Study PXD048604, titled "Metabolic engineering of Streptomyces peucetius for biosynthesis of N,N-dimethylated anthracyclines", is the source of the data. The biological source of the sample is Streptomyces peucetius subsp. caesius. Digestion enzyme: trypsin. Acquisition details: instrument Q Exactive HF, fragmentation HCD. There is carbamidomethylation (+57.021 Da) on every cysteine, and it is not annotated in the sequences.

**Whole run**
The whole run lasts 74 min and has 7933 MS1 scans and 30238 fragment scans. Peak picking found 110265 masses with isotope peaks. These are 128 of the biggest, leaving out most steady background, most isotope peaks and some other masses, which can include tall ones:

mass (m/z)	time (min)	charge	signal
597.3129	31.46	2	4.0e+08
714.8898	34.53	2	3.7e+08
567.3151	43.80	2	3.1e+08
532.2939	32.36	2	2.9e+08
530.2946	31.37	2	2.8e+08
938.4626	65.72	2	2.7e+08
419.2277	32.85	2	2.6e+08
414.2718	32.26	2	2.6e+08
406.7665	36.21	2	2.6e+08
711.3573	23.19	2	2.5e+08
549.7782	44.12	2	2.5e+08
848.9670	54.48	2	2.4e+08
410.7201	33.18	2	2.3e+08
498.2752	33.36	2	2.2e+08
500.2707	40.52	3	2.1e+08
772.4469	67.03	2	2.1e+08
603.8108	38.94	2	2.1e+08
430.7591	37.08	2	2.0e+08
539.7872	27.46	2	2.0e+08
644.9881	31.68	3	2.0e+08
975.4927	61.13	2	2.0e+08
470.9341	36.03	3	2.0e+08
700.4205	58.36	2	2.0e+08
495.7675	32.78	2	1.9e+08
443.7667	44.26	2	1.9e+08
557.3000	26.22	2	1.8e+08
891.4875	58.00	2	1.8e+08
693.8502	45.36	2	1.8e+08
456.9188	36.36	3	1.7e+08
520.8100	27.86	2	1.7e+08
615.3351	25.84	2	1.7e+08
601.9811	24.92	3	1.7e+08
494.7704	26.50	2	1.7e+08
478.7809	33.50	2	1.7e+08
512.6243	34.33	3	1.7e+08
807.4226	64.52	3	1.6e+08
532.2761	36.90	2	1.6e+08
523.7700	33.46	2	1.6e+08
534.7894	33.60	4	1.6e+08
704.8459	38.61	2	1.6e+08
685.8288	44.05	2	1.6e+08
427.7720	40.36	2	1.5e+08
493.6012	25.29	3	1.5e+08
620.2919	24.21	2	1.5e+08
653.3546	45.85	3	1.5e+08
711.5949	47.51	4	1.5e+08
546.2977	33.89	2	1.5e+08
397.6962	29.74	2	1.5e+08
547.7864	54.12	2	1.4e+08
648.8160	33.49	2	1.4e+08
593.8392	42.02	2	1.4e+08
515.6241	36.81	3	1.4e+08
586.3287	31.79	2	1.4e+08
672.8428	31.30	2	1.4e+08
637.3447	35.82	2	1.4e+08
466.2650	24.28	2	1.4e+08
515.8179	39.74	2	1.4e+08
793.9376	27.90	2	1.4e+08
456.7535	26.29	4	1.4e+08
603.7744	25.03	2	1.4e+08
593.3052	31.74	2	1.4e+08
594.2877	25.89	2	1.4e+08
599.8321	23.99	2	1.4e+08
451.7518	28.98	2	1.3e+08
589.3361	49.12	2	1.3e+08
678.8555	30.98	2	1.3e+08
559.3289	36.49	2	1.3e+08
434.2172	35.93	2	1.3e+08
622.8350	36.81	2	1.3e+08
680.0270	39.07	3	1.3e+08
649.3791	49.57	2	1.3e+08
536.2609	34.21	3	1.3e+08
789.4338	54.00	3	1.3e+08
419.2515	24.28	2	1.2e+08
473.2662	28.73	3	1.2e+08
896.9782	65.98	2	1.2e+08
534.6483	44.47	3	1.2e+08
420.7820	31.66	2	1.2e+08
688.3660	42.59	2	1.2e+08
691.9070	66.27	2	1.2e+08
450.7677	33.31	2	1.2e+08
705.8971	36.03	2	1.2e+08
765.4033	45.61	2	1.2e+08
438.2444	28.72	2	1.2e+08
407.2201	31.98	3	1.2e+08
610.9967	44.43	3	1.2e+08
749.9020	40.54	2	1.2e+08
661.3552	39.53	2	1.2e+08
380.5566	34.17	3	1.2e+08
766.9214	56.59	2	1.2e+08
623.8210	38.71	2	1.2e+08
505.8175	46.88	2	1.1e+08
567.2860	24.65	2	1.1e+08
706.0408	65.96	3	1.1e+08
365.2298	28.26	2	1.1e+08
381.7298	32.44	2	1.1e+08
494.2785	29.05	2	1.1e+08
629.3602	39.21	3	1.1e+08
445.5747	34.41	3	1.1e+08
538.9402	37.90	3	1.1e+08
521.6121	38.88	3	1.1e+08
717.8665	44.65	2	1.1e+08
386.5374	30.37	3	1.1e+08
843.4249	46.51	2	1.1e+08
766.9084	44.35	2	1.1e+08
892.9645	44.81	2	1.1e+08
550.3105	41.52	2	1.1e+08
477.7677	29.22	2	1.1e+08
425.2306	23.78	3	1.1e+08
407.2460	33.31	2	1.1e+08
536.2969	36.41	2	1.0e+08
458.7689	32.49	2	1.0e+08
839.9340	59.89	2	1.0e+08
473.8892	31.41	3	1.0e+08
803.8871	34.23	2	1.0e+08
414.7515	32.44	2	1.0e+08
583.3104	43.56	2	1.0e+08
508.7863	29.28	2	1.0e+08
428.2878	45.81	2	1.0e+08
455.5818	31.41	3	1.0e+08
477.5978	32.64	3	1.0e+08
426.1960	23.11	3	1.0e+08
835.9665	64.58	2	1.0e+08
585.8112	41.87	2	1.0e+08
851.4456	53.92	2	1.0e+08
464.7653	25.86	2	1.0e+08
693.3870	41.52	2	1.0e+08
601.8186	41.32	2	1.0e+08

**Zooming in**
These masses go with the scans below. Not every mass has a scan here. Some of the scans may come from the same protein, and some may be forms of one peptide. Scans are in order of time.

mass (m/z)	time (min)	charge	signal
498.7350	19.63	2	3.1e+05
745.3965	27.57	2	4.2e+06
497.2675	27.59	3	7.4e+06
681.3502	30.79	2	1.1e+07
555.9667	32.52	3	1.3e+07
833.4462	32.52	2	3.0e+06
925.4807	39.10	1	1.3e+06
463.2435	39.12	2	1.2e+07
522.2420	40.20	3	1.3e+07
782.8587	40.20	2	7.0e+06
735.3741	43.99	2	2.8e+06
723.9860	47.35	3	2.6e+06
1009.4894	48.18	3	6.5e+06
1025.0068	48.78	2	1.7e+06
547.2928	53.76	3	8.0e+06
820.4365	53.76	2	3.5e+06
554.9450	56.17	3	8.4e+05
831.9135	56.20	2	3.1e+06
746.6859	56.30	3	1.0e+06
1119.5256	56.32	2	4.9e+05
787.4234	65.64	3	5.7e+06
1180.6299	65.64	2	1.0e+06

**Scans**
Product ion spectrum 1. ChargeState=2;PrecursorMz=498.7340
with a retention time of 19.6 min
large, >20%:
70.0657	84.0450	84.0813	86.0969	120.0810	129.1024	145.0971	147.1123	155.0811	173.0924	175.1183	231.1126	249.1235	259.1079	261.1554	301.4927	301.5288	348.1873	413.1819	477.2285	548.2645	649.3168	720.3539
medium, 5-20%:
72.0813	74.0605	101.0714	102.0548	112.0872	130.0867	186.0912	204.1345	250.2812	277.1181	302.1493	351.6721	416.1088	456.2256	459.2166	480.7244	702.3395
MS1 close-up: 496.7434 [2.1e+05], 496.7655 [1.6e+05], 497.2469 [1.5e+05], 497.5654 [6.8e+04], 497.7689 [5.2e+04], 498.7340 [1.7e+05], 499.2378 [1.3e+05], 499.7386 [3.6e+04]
Sequences that fit: {"EFATAESGGK": 0.90}
Protein: ABC transporter substrate-binding protein (OGH68_22465, A0ABY6IB75)
Matched peaks:
74.0605  imm. T
84.0450  imm. E-H2O
84.0813  imm. K-NH3
102.0548  a(1)
120.0810  imm. F
129.1024  y(1)-H2O
130.0867  y(1)-NH3
145.0971  AT-CO internal
147.1123  y(1)
155.0811  AT-H2O internal
173.0924  AT internal
204.1345  y(2)
249.1235  a(2)
259.1079  b(2)-H2O
261.1554  y(3)
277.1181  b(2)
348.1873  y(4)
351.6721  y(8)-H2O²⁺
459.2166  y(5)-H2O
477.2285  y(5)
548.2645  y(6)
649.3168  y(7)
702.3395  y(8)-H2O
720.3539  y(8)

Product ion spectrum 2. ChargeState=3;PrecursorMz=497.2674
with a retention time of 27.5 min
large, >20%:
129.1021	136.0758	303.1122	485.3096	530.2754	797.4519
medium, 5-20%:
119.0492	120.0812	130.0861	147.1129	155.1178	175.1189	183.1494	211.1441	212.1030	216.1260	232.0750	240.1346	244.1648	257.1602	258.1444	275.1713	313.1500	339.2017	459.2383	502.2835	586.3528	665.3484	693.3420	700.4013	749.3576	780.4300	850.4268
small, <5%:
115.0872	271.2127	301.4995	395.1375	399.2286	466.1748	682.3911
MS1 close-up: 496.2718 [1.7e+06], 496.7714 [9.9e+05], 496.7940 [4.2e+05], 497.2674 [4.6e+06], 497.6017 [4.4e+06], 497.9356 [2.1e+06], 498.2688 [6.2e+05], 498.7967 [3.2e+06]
Sequences that fit: {"KVACAYPNTPLQK": 0.99}
Protein: ABC transporter substrate-binding protein (OGH68_22465, A0ABY6IB75)
Matched peaks:
129.1021  y(1)-H2O
130.0861  y(1)-NH3
136.0758  imm. Y
147.1129  y(1)
211.1441  b(2)-NH3
212.1030  PN internal
232.0750  AC internal
257.1602  y(2)-H2O
258.1444  y(2)-NH3
271.2127  a(3)
275.1713  y(2)
303.1122  ACA internal
313.1500  PNT internal
339.2017  PLQ internal
395.1375  CAY internal
399.2286  y(7)²⁺
459.2383  b(4)
466.1748  ACAY internal
485.3096  y(4)
502.2835  a(5)
530.2754  b(5)
586.3528  y(5)
665.3484  a(6)
682.3911  y(6)-H2O
693.3420  b(6)
700.4013  y(6)
780.4300  y(7)-NH3
797.4519  y(7)

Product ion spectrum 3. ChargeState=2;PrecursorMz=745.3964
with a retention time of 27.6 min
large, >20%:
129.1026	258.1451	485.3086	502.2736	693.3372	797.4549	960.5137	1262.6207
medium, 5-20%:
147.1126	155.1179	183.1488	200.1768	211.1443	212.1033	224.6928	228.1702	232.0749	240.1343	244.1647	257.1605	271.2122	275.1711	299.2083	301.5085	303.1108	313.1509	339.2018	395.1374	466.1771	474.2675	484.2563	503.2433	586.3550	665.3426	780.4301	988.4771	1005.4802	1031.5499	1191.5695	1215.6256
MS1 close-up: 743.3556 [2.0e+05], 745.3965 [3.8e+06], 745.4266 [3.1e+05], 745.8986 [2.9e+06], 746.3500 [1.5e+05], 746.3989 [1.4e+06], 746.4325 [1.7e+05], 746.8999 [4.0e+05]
Same neutral mass as scan 2, in a different charge state and at about the same time. Recurring here: that scan's b(6), y(1), y(2), y(4), y(5) and y(7).
Sequences that fit: {"KVACAYPNTPLQK": 0.99}
Protein: ABC transporter substrate-binding protein (OGH68_22465, A0ABY6IB75)
Matched peaks:
129.1026  y(1)-H2O
147.1126  y(1)
200.1768  a(2)
211.1443  b(2)-NH3
212.1033  PN internal
228.1702  b(2)
232.0749  AC internal
257.1605  y(2)-H2O
258.1451  y(2)-NH3
271.2122  a(3)
275.1711  y(2)
299.2083  b(3)
303.1108  ACA internal
313.1509  PNT internal
339.2018  PLQ internal
395.1374  CAY internal
466.1771  ACAY internal
485.3086  y(4)
503.2433  b(9)²⁺
586.3550  y(5)
665.3426  a(6)
693.3372  b(6)
780.4301  y(7)-NH3
797.4549  y(7)
960.5137  y(8)
1005.4802  b(9)
1031.5499  y(9)
1215.6256  b(11)
1262.6207  y(11)

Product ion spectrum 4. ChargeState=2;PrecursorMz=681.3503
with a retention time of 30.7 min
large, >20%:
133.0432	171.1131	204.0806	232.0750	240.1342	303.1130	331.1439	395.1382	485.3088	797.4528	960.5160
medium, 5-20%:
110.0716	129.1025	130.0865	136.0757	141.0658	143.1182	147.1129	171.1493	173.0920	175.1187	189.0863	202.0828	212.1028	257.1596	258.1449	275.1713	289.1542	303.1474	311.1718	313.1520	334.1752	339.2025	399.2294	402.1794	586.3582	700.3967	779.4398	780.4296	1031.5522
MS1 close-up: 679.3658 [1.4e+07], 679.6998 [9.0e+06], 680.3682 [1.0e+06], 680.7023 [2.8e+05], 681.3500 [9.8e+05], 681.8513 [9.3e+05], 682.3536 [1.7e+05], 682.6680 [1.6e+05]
Relative to scan 3, this peptide measures about 128.09 Da lighter. The peaks in common include that scan's y(1), y(2), y(4), y(5), y(7), y(8) and y(9). Moved by the same mass: that scan's b(3) to 171.1131 (b(2) here).
Sequences that fit: {"VACAYPNTPLQK": 0.99}
Protein: ABC transporter substrate-binding protein (OGH68_22465, A0ABY6IB75)
Matched peaks:
129.1025  y(1)-H2O
130.0865  y(1)-NH3
133.0432  imm. C(cam)
136.0757  imm. Y
143.1182  a(2)
147.1129  y(1)
171.1131  b(2)
204.0806  AC-CO internal
212.1028  PN internal
232.0750  AC internal
257.1596  y(2)-H2O
258.1449  y(2)-NH3
275.1713  y(2)
303.1130  ACA internal
303.1474  a(3)
313.1520  PNT internal
331.1439  b(3)
339.2025  PLQ internal
395.1382  CAY internal
399.2294  y(7)²⁺
402.1794  b(4)
485.3088  y(4)
586.3582  y(5)
700.3967  y(6)
779.4398  y(7)-H2O
780.4296  y(7)-NH3
797.4528  y(7)
960.5160  y(8)
1031.5522  y(9)

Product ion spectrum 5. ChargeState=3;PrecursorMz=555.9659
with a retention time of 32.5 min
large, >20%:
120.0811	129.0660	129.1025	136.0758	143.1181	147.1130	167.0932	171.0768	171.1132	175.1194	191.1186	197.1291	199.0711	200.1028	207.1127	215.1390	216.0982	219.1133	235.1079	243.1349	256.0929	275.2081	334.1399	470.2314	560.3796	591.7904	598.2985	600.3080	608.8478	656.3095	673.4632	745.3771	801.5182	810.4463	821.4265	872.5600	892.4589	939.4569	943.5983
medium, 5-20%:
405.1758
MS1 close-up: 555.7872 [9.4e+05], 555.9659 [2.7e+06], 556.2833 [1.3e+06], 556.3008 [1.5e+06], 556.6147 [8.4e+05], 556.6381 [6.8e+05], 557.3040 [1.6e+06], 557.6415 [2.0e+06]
Sequences that fit: {"TNYAGSEAAQITAIKK": 0.99}
Protein: ABC transporter substrate-binding protein (OGH68_22465, A0ABY6IB75)
Matched peaks:
129.1025  y(1)-H2O
136.0758  imm. Y
147.1130  y(1)
199.0711  b(2)-NH3
216.0982  b(2)
275.2081  y(2)
560.3796  y(5)
608.8478  y(12)²⁺
673.4632  y(6)
801.5182  y(7)
872.5600  y(8)
943.5983  y(9)

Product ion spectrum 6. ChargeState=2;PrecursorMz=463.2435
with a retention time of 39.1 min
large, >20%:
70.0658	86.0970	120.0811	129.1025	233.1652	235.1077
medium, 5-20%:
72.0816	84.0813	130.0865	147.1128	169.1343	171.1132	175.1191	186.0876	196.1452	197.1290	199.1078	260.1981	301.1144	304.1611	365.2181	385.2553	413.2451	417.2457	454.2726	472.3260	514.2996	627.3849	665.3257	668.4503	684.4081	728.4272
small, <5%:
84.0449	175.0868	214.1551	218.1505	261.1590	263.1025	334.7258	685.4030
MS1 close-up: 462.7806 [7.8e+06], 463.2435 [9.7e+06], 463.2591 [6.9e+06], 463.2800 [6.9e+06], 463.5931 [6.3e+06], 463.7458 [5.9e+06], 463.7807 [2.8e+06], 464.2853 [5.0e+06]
Sequences that fit: {"FLNADFAK": 0.99}
Protein: ABC transporter substrate-binding protein (OGH68_22465, A0ABY6IB75)
Matched peaks:
84.0813  imm. K-NH3
86.0970  imm. L/I
120.0811  imm. F
129.1025  y(1)-H2O
130.0865  y(1)-NH3
147.1128  y(1)
186.0876  NA internal
218.1505  y(2)
233.1652  a(2)
235.1077  DF-CO internal
261.1590  b(2)
263.1025  DF internal
301.1144  NAD internal
365.2181  y(3)
665.3257  y(6)
Another precursor seems to contribute: VPTLEPLR (2+, m/z 462.78): y(1) 175.1191, b(2) 197.1290, y(3) 385.2553, y(4) 514.2996, y(5) 627.3849, y(6) 728.4272

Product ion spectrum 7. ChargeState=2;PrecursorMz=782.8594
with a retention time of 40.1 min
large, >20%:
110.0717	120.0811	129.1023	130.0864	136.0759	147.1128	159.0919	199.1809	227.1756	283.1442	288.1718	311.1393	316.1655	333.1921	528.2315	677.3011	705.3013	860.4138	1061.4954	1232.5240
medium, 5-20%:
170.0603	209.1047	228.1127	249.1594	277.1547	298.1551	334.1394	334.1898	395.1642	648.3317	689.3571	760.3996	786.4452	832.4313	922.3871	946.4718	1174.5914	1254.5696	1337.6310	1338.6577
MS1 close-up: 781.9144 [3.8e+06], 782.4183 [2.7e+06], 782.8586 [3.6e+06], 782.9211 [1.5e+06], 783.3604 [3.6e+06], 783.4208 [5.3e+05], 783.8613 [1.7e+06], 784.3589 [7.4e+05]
Sequences that fit: {"YFADAHPDVTDWK": 0.90}
Protein: ABC transporter substrate-binding protein (OGH68_22465, A0ABY6IB75)
Matched peaks:
110.0717  imm. H
120.0811  imm. F
129.1023  y(1)-H2O
130.0864  y(1)-NH3
136.0759  imm. Y
147.1128  y(1)
159.0919  imm. W
209.1047  AH internal
283.1442  a(2)
311.1393  b(2)
316.1655  y(2)-NH3
333.1921  y(2)
334.1394  FAD internal
395.1642  ADAH internal
528.2315  PDVTD internal
648.3317  y(5)
677.3011  a(6)
705.3013  b(6)
860.4138  y(7)
1232.5240  b(11)
1254.5696  y(11)

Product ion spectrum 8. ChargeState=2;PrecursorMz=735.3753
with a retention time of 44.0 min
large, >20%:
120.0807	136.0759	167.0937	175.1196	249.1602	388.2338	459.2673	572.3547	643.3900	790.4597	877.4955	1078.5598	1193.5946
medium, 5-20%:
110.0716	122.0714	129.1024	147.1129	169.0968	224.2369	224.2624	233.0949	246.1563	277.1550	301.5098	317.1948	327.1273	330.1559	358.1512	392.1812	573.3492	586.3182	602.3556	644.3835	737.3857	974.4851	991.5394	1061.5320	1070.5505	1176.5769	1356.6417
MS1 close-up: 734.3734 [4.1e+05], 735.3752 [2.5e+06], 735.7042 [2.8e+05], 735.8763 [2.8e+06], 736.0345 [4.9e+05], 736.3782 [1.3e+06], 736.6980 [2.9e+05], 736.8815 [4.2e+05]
Sequences that fit: {"IYDSNSFALAAAAR": 0.99}
Protein: Molybdopterin molybdenumtransferase (OGH68_14995, A0ABY6I9M8)
Matched peaks:
120.0807  imm. F
136.0759  imm. Y
175.1196  y(1)
246.1563  y(2)
249.1602  a(2)
277.1550  b(2)
317.1948  y(3)
388.2338  y(4)
392.1812  b(3)
459.2673  y(5)
572.3547  y(6)
643.3900  y(7)
790.4597  y(8)
877.4955  y(9)
991.5394  y(10)
1061.5320  y(11)-NH3
1078.5598  y(11)
1176.5769  y(12)-NH3
1193.5946  y(12)
1356.6417  y(13)

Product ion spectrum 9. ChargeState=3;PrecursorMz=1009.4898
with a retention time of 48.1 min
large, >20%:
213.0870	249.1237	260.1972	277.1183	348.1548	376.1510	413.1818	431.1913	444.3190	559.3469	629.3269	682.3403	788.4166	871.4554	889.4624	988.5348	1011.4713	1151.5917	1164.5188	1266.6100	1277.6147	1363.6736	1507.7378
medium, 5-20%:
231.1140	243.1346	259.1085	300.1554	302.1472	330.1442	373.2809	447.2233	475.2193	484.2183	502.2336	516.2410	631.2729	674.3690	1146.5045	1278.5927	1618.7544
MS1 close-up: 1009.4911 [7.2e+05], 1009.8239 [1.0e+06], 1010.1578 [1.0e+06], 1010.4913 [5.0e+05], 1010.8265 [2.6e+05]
Sequences that fit: {"EFATAESGGKGEILEGSPDYVTNDDAIIK": 0.99}
Protein: ABC transporter substrate-binding protein (OGH68_22465, A0ABY6IB75)
Matched peaks:
213.0870  PD internal
243.1346  EI internal
249.1237  a(2)
259.1085  b(2)-H2O
260.1972  y(2)
277.1183  b(2)
300.1554  GEI internal
330.1442  b(3)-H2O
348.1548  b(3)
373.2809  y(3)
376.1510  PDY internal
431.1913  b(4)-H2O
444.3190  y(4)
475.2193  PDYV internal
502.2336  b(5)-H2O
559.3469  y(5)
631.2729  b(6)-H2O
674.3690  y(6)
682.3403  y(12)²⁺
788.4166  y(7)
871.4554  y(8)-H2O
889.4624  y(8)
988.5348  y(9)
1146.5045  b(12)-H2O
1151.5917  y(10)
1164.5188  b(12)
1266.6100  y(11)
1277.6147  b(13)
1363.6736  y(12)
1507.7378  y(14)
1618.7544  y(15)-H2O

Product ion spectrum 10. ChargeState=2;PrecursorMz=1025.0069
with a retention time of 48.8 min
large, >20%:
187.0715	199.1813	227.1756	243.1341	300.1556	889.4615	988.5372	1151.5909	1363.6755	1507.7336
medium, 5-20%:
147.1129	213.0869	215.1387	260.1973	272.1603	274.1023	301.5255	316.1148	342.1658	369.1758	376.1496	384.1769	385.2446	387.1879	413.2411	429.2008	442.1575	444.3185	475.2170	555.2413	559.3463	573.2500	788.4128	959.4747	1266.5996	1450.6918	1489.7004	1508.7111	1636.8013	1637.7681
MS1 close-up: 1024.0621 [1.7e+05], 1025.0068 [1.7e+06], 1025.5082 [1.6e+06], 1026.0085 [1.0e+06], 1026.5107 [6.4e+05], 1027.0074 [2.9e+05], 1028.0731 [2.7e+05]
Relative to scan 9, this peptide measures about 977.45 Da lighter. The peaks in common include scan 9's y(4), y(5), y(7), y(8), y(9), y(10), y(12) and y(14). Moved by the same mass: that scan's b(12) to 187.0715 (b(2) here).
Sequences that fit: {"GEILEGSPDYVTNDDAIIK": 0.99}
Protein: ABC transporter substrate-binding protein (OGH68_22465, A0ABY6IB75)
Matched peaks:
147.1129  y(1)
187.0715  b(2)
199.1813  IL-CO internal
213.0869  PD internal
215.1387  EI-CO internal
227.1756  IL internal
243.1341  EI internal
260.1973  y(2)
272.1603  a(3)
274.1023  EGS internal
300.1556  b(3)
376.1496  PDY internal
385.2446  a(4)
387.1879  LEGS internal
413.2411  b(4)
444.3185  y(4)
475.2170  PDYV internal
559.3463  y(5)
788.4128  y(7)
889.4615  y(8)
988.5372  y(9)
1151.5909  y(10)
1363.6755  y(12)
1450.6918  y(13)
1489.7004  y(14)-H2O
1507.7336  y(14)

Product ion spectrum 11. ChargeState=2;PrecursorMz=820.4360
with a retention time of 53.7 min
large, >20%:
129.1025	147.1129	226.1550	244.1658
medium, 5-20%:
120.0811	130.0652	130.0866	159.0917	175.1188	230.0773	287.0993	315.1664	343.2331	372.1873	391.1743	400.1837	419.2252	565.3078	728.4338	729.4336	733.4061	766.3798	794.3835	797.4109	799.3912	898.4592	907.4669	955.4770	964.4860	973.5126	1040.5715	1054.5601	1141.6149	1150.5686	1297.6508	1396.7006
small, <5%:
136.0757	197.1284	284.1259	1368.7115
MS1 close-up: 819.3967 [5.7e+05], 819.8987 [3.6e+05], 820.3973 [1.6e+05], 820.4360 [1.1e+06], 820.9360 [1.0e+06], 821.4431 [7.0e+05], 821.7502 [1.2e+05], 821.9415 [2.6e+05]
Sequences that fit: {"GGDLGVTGHIGWFVPK": 0.99}
Protein: ABC transporter substrate-binding protein (OGH68_22465, A0ABY6IB75)
Matched peaks:
120.0811  imm. F
129.1025  y(1)-H2O
130.0866  y(1)-NH3
147.1129  y(1)
159.0917  imm. W
197.1284  VP internal
226.1550  y(2)-H2O
230.0773  b(3)
244.1658  y(2)
315.1664  GVTG internal
343.2331  y(3)
372.1873  a(5)
391.1743  GWF internal
400.1837  b(5)
733.4061  y(6)
794.3835  b(9)
907.4669  b(10)
964.4860  b(11)
1040.5715  y(9)
1141.6149  y(10)
1150.5686  b(12)
1297.6508  b(13)
1368.7115  a(14)
1396.7006  b(14)

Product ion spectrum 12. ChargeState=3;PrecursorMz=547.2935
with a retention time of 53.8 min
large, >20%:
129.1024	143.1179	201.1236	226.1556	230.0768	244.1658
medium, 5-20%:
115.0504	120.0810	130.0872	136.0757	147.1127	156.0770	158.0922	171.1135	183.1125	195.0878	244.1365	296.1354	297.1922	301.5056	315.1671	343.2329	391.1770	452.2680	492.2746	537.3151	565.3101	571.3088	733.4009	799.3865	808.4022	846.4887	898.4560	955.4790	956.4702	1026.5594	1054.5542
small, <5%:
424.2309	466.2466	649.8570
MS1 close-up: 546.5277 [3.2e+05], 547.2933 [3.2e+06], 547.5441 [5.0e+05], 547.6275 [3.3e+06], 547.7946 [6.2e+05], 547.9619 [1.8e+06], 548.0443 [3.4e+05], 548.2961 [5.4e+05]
Same neutral mass as scan 11, in a different charge state and at about the same time. Recurring here: that scan's b(3), y(1), y(2), y(3) and y(6).
Sequences that fit: {"GGDLGVTGHIGWFVPK": 0.99}
Protein: ABC transporter substrate-binding protein (OGH68_22465, A0ABY6IB75)
Matched peaks:
115.0504  b(2)
120.0810  imm. F
129.1024  y(1)-H2O
130.0872  y(1)-NH3
143.1179  LG-CO internal
147.1127  y(1)
171.1135  LG internal
183.1125  VT-H2O internal
195.0878  GH internal
201.1236  VT internal
226.1556  y(2)-H2O
230.0768  b(3)
244.1658  y(2)
296.1354  TGH internal
315.1671  GVTG internal
343.2329  y(3)
391.1770  GWF internal
492.2746  y(8)²⁺
571.3088  y(10)²⁺
733.4009  y(6)
846.4887  y(7)

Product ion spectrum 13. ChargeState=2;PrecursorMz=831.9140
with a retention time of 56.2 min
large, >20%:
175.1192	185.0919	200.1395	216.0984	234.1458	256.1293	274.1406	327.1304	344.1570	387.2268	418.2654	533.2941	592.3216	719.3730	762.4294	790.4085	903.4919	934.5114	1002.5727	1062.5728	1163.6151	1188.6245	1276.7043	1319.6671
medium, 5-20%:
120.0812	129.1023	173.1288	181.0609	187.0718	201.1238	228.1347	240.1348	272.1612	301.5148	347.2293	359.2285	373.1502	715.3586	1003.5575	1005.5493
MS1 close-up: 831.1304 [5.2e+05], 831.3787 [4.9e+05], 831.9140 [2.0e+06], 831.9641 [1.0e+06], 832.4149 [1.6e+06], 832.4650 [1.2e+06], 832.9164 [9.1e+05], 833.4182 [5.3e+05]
Sequences that fit: {"SQQMGEVLAWDALSK": 0.99}
Protein: ABC transporter substrate-binding protein (OGH68_22465, A0ABY6IB75)
Matched peaks:
129.1023  y(1)-H2O
173.1288  LS-CO internal
187.0718  GE internal
201.1238  LS internal
216.0984  b(2)
234.1458  y(2)
272.1612  ALS internal
327.1304  b(3)-NH3
344.1570  b(3)
347.2293  y(3)
373.1502  AWD internal
418.2654  y(4)
533.2941  y(5)
715.3586  y(13)-H2O²⁺
719.3730  y(6)
790.4085  y(7)
903.4919  y(8)
1002.5727  y(9)
1188.6245  y(11)
1319.6671  y(12)

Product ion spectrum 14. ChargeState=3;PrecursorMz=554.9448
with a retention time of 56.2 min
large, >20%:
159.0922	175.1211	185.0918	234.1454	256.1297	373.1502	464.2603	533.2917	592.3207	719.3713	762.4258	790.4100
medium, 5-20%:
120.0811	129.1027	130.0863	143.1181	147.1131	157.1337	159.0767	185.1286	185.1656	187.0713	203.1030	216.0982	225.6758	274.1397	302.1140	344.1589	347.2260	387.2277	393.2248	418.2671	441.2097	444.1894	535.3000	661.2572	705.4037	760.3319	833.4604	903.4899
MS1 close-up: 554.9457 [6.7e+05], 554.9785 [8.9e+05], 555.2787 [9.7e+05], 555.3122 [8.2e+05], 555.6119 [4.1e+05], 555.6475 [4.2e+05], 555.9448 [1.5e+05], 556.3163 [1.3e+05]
The same neutral mass as scan 13, in a different charge state and at about the same time. The peaks in common include that scan's b(3), y(2), y(3), y(4), y(5), y(6), y(7) and y(8).
Sequences that fit: {"SQQMGEVLAWDALSK": 0.99}
Protein: ABC transporter substrate-binding protein (OGH68_22465, A0ABY6IB75)
Matched peaks:
129.1027  y(1)-H2O
130.0863  y(1)-NH3
147.1131  y(1)
159.0922  imm. W
216.0982  b(2)
234.1454  y(2)
344.1589  b(3)
347.2260  y(3)
373.1502  AWD internal
418.2671  y(4)
444.1894  AWDA internal
533.2917  y(5)
661.2572  b(6)
719.3713  y(6)
760.3319  b(7)
790.4100  y(7)
903.4899  y(8)
Another precursor seems to contribute: TTALITGATAGIGAAFAR (3+, m/z 554.98): y(1) 175.1211, b(2) 203.1030, b(3) 274.1397, y(3) 393.2248, y(4) 464.2603, y(5) 535.3000, y(6) 592.3207, y(7) 705.4037, y(8) 762.4258, y(9) 833.4604

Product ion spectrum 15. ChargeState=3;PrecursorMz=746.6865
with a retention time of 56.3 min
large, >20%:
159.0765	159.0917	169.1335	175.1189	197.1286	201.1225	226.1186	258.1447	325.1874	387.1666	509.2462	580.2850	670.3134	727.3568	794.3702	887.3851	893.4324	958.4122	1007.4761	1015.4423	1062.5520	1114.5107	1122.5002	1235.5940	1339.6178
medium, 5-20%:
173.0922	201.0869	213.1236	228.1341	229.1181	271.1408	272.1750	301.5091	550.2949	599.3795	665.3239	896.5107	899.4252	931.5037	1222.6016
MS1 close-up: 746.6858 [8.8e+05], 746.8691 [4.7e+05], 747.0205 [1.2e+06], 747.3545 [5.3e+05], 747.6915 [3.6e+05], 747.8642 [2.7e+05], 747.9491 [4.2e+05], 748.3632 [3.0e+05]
Sequences that fit: {"AEWLGDVGAPQVGACFAGYNR": 0.99}
Matched peaks:
159.0917  imm. W
173.0922  a(2)
175.1189  y(1)
201.0869  b(2)
226.1186  PQ internal
228.1341  QV internal
325.1874  PQV internal
387.1666  b(3)
509.2462  y(4)
580.2850  y(5)
670.3134  y(12)²⁺
727.3568  y(6)
887.3851  y(7)
899.4252  b(9)
958.4122  y(8)
1015.4423  y(9)
1114.5107  y(10)
1339.6178  y(12)
Another precursor seems to contribute: TGVLDNVEDEVFR (2+, m/z 746.87): b(2) 159.0765, b(3) 258.1447, y(4) 550.2949, y(5) 665.3239, y(6) 794.3702, y(7) 893.4324, y(8) 1007.4761, y(9) 1122.5002, y(10) 1235.5940

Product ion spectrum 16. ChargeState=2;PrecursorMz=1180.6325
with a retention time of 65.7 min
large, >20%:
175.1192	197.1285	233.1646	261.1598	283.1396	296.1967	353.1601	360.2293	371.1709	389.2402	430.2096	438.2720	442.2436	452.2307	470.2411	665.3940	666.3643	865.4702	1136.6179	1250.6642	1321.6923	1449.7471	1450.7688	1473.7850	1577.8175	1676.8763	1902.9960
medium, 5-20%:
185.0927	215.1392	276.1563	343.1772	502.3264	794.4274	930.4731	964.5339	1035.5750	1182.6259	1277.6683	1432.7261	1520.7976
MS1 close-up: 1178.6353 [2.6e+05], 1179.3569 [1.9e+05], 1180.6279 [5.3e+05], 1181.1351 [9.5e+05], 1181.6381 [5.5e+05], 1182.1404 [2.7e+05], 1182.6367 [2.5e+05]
Sequences that fit: {"LTVPSWVGAQANTAVAEYILEK": 0.99}
Protein: ABC transporter substrate-binding protein (OGH68_22465, A0ABY6IB75)
Matched peaks:
185.0927  PS internal
197.1285  b(2)-H2O
215.1392  b(2)
276.1563  y(2)
296.1967  b(3)-H2O
343.1772  WVG internal
353.1601  PSW-H2O internal
371.1709  PSW internal
389.2402  y(3)
430.2096  SWVG internal
470.2411  VPSW internal
502.3264  y(4)
665.3940  y(5)
666.3643  b(6)-H2O
794.4274  y(6)
865.4702  y(7)
964.5339  y(8)
1035.5750  y(9)
1136.6179  y(10)
1250.6642  y(11)
1321.6923  y(12)
1432.7261  y(13)-NH3
1449.7471  y(13)
1520.7976  y(14)
1577.8175  y(15)
1676.8763  y(16)

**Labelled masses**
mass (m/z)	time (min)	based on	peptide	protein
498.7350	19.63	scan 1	EFATAESGGK	ABC transporter substrate-binding protein (A0ABY6IB75)
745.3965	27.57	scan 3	KVACAYPNTPLQK	ABC transporter substrate-binding protein (A0ABY6IB75)
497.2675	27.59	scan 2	KVACAYPNTPLQK	ABC transporter substrate-binding protein (A0ABY6IB75)
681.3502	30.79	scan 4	VACAYPNTPLQK	ABC transporter substrate-binding protein (A0ABY6IB75)
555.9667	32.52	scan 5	TNYAGSEAAQITAIKK	ABC transporter substrate-binding protein (A0ABY6IB75)
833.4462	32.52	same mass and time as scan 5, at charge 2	TNYAGSEAAQITAIKK	ABC transporter substrate-binding protein (A0ABY6IB75)
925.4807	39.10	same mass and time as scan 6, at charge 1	FLNADFAK	ABC transporter substrate-binding protein (A0ABY6IB75)
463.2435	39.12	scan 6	FLNADFAK	ABC transporter substrate-binding protein (A0ABY6IB75)
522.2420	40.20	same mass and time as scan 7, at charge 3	YFADAHPDVTDWK	ABC transporter substrate-binding protein (A0ABY6IB75)
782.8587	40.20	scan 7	YFADAHPDVTDWK	ABC transporter substrate-binding protein (A0ABY6IB75)
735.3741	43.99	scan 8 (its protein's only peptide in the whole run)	IYDSNSFALAAAAR	Molybdopterin molybdenumtransferase (A0ABY6I9M8) (rests on one peptide)
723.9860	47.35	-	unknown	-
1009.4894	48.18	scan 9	EFATAESGGKGEILEGSPDYVTNDDAIIK	ABC transporter substrate-binding protein (A0ABY6IB75)
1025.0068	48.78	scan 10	GEILEGSPDYVTNDDAIIK	ABC transporter substrate-binding protein (A0ABY6IB75)
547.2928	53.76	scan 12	GGDLGVTGHIGWFVPK	ABC transporter substrate-binding protein (A0ABY6IB75)
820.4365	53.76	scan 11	GGDLGVTGHIGWFVPK	ABC transporter substrate-binding protein (A0ABY6IB75)
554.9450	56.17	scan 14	SQQMGEVLAWDALSK	ABC transporter substrate-binding protein (A0ABY6IB75)
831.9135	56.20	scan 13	SQQMGEVLAWDALSK	ABC transporter substrate-binding protein (A0ABY6IB75)
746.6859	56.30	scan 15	AEWLGDVGAPQVGACFAGYNR	-
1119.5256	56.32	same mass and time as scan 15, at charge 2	AEWLGDVGAPQVGACFAGYNR	-
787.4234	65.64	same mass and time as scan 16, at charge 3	LTVPSWVGAQANTAVAEYILEK	ABC transporter substrate-binding protein (A0ABY6IB75)
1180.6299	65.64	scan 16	LTVPSWVGAQANTAVAEYILEK	ABC transporter substrate-binding protein (A0ABY6IB75)

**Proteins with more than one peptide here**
- Scans 1, 2, 3, 4, 5, 6, 7, 9, 10, 11, 12, 13, 14 and 16: 11 peptides of ABC transporter substrate-binding protein (OGH68_22465, A0ABY6IB75). These scans cover residues 48-69, 77-91, 120-148, 156-184, 192-207 and 249-269 of its 324 residues.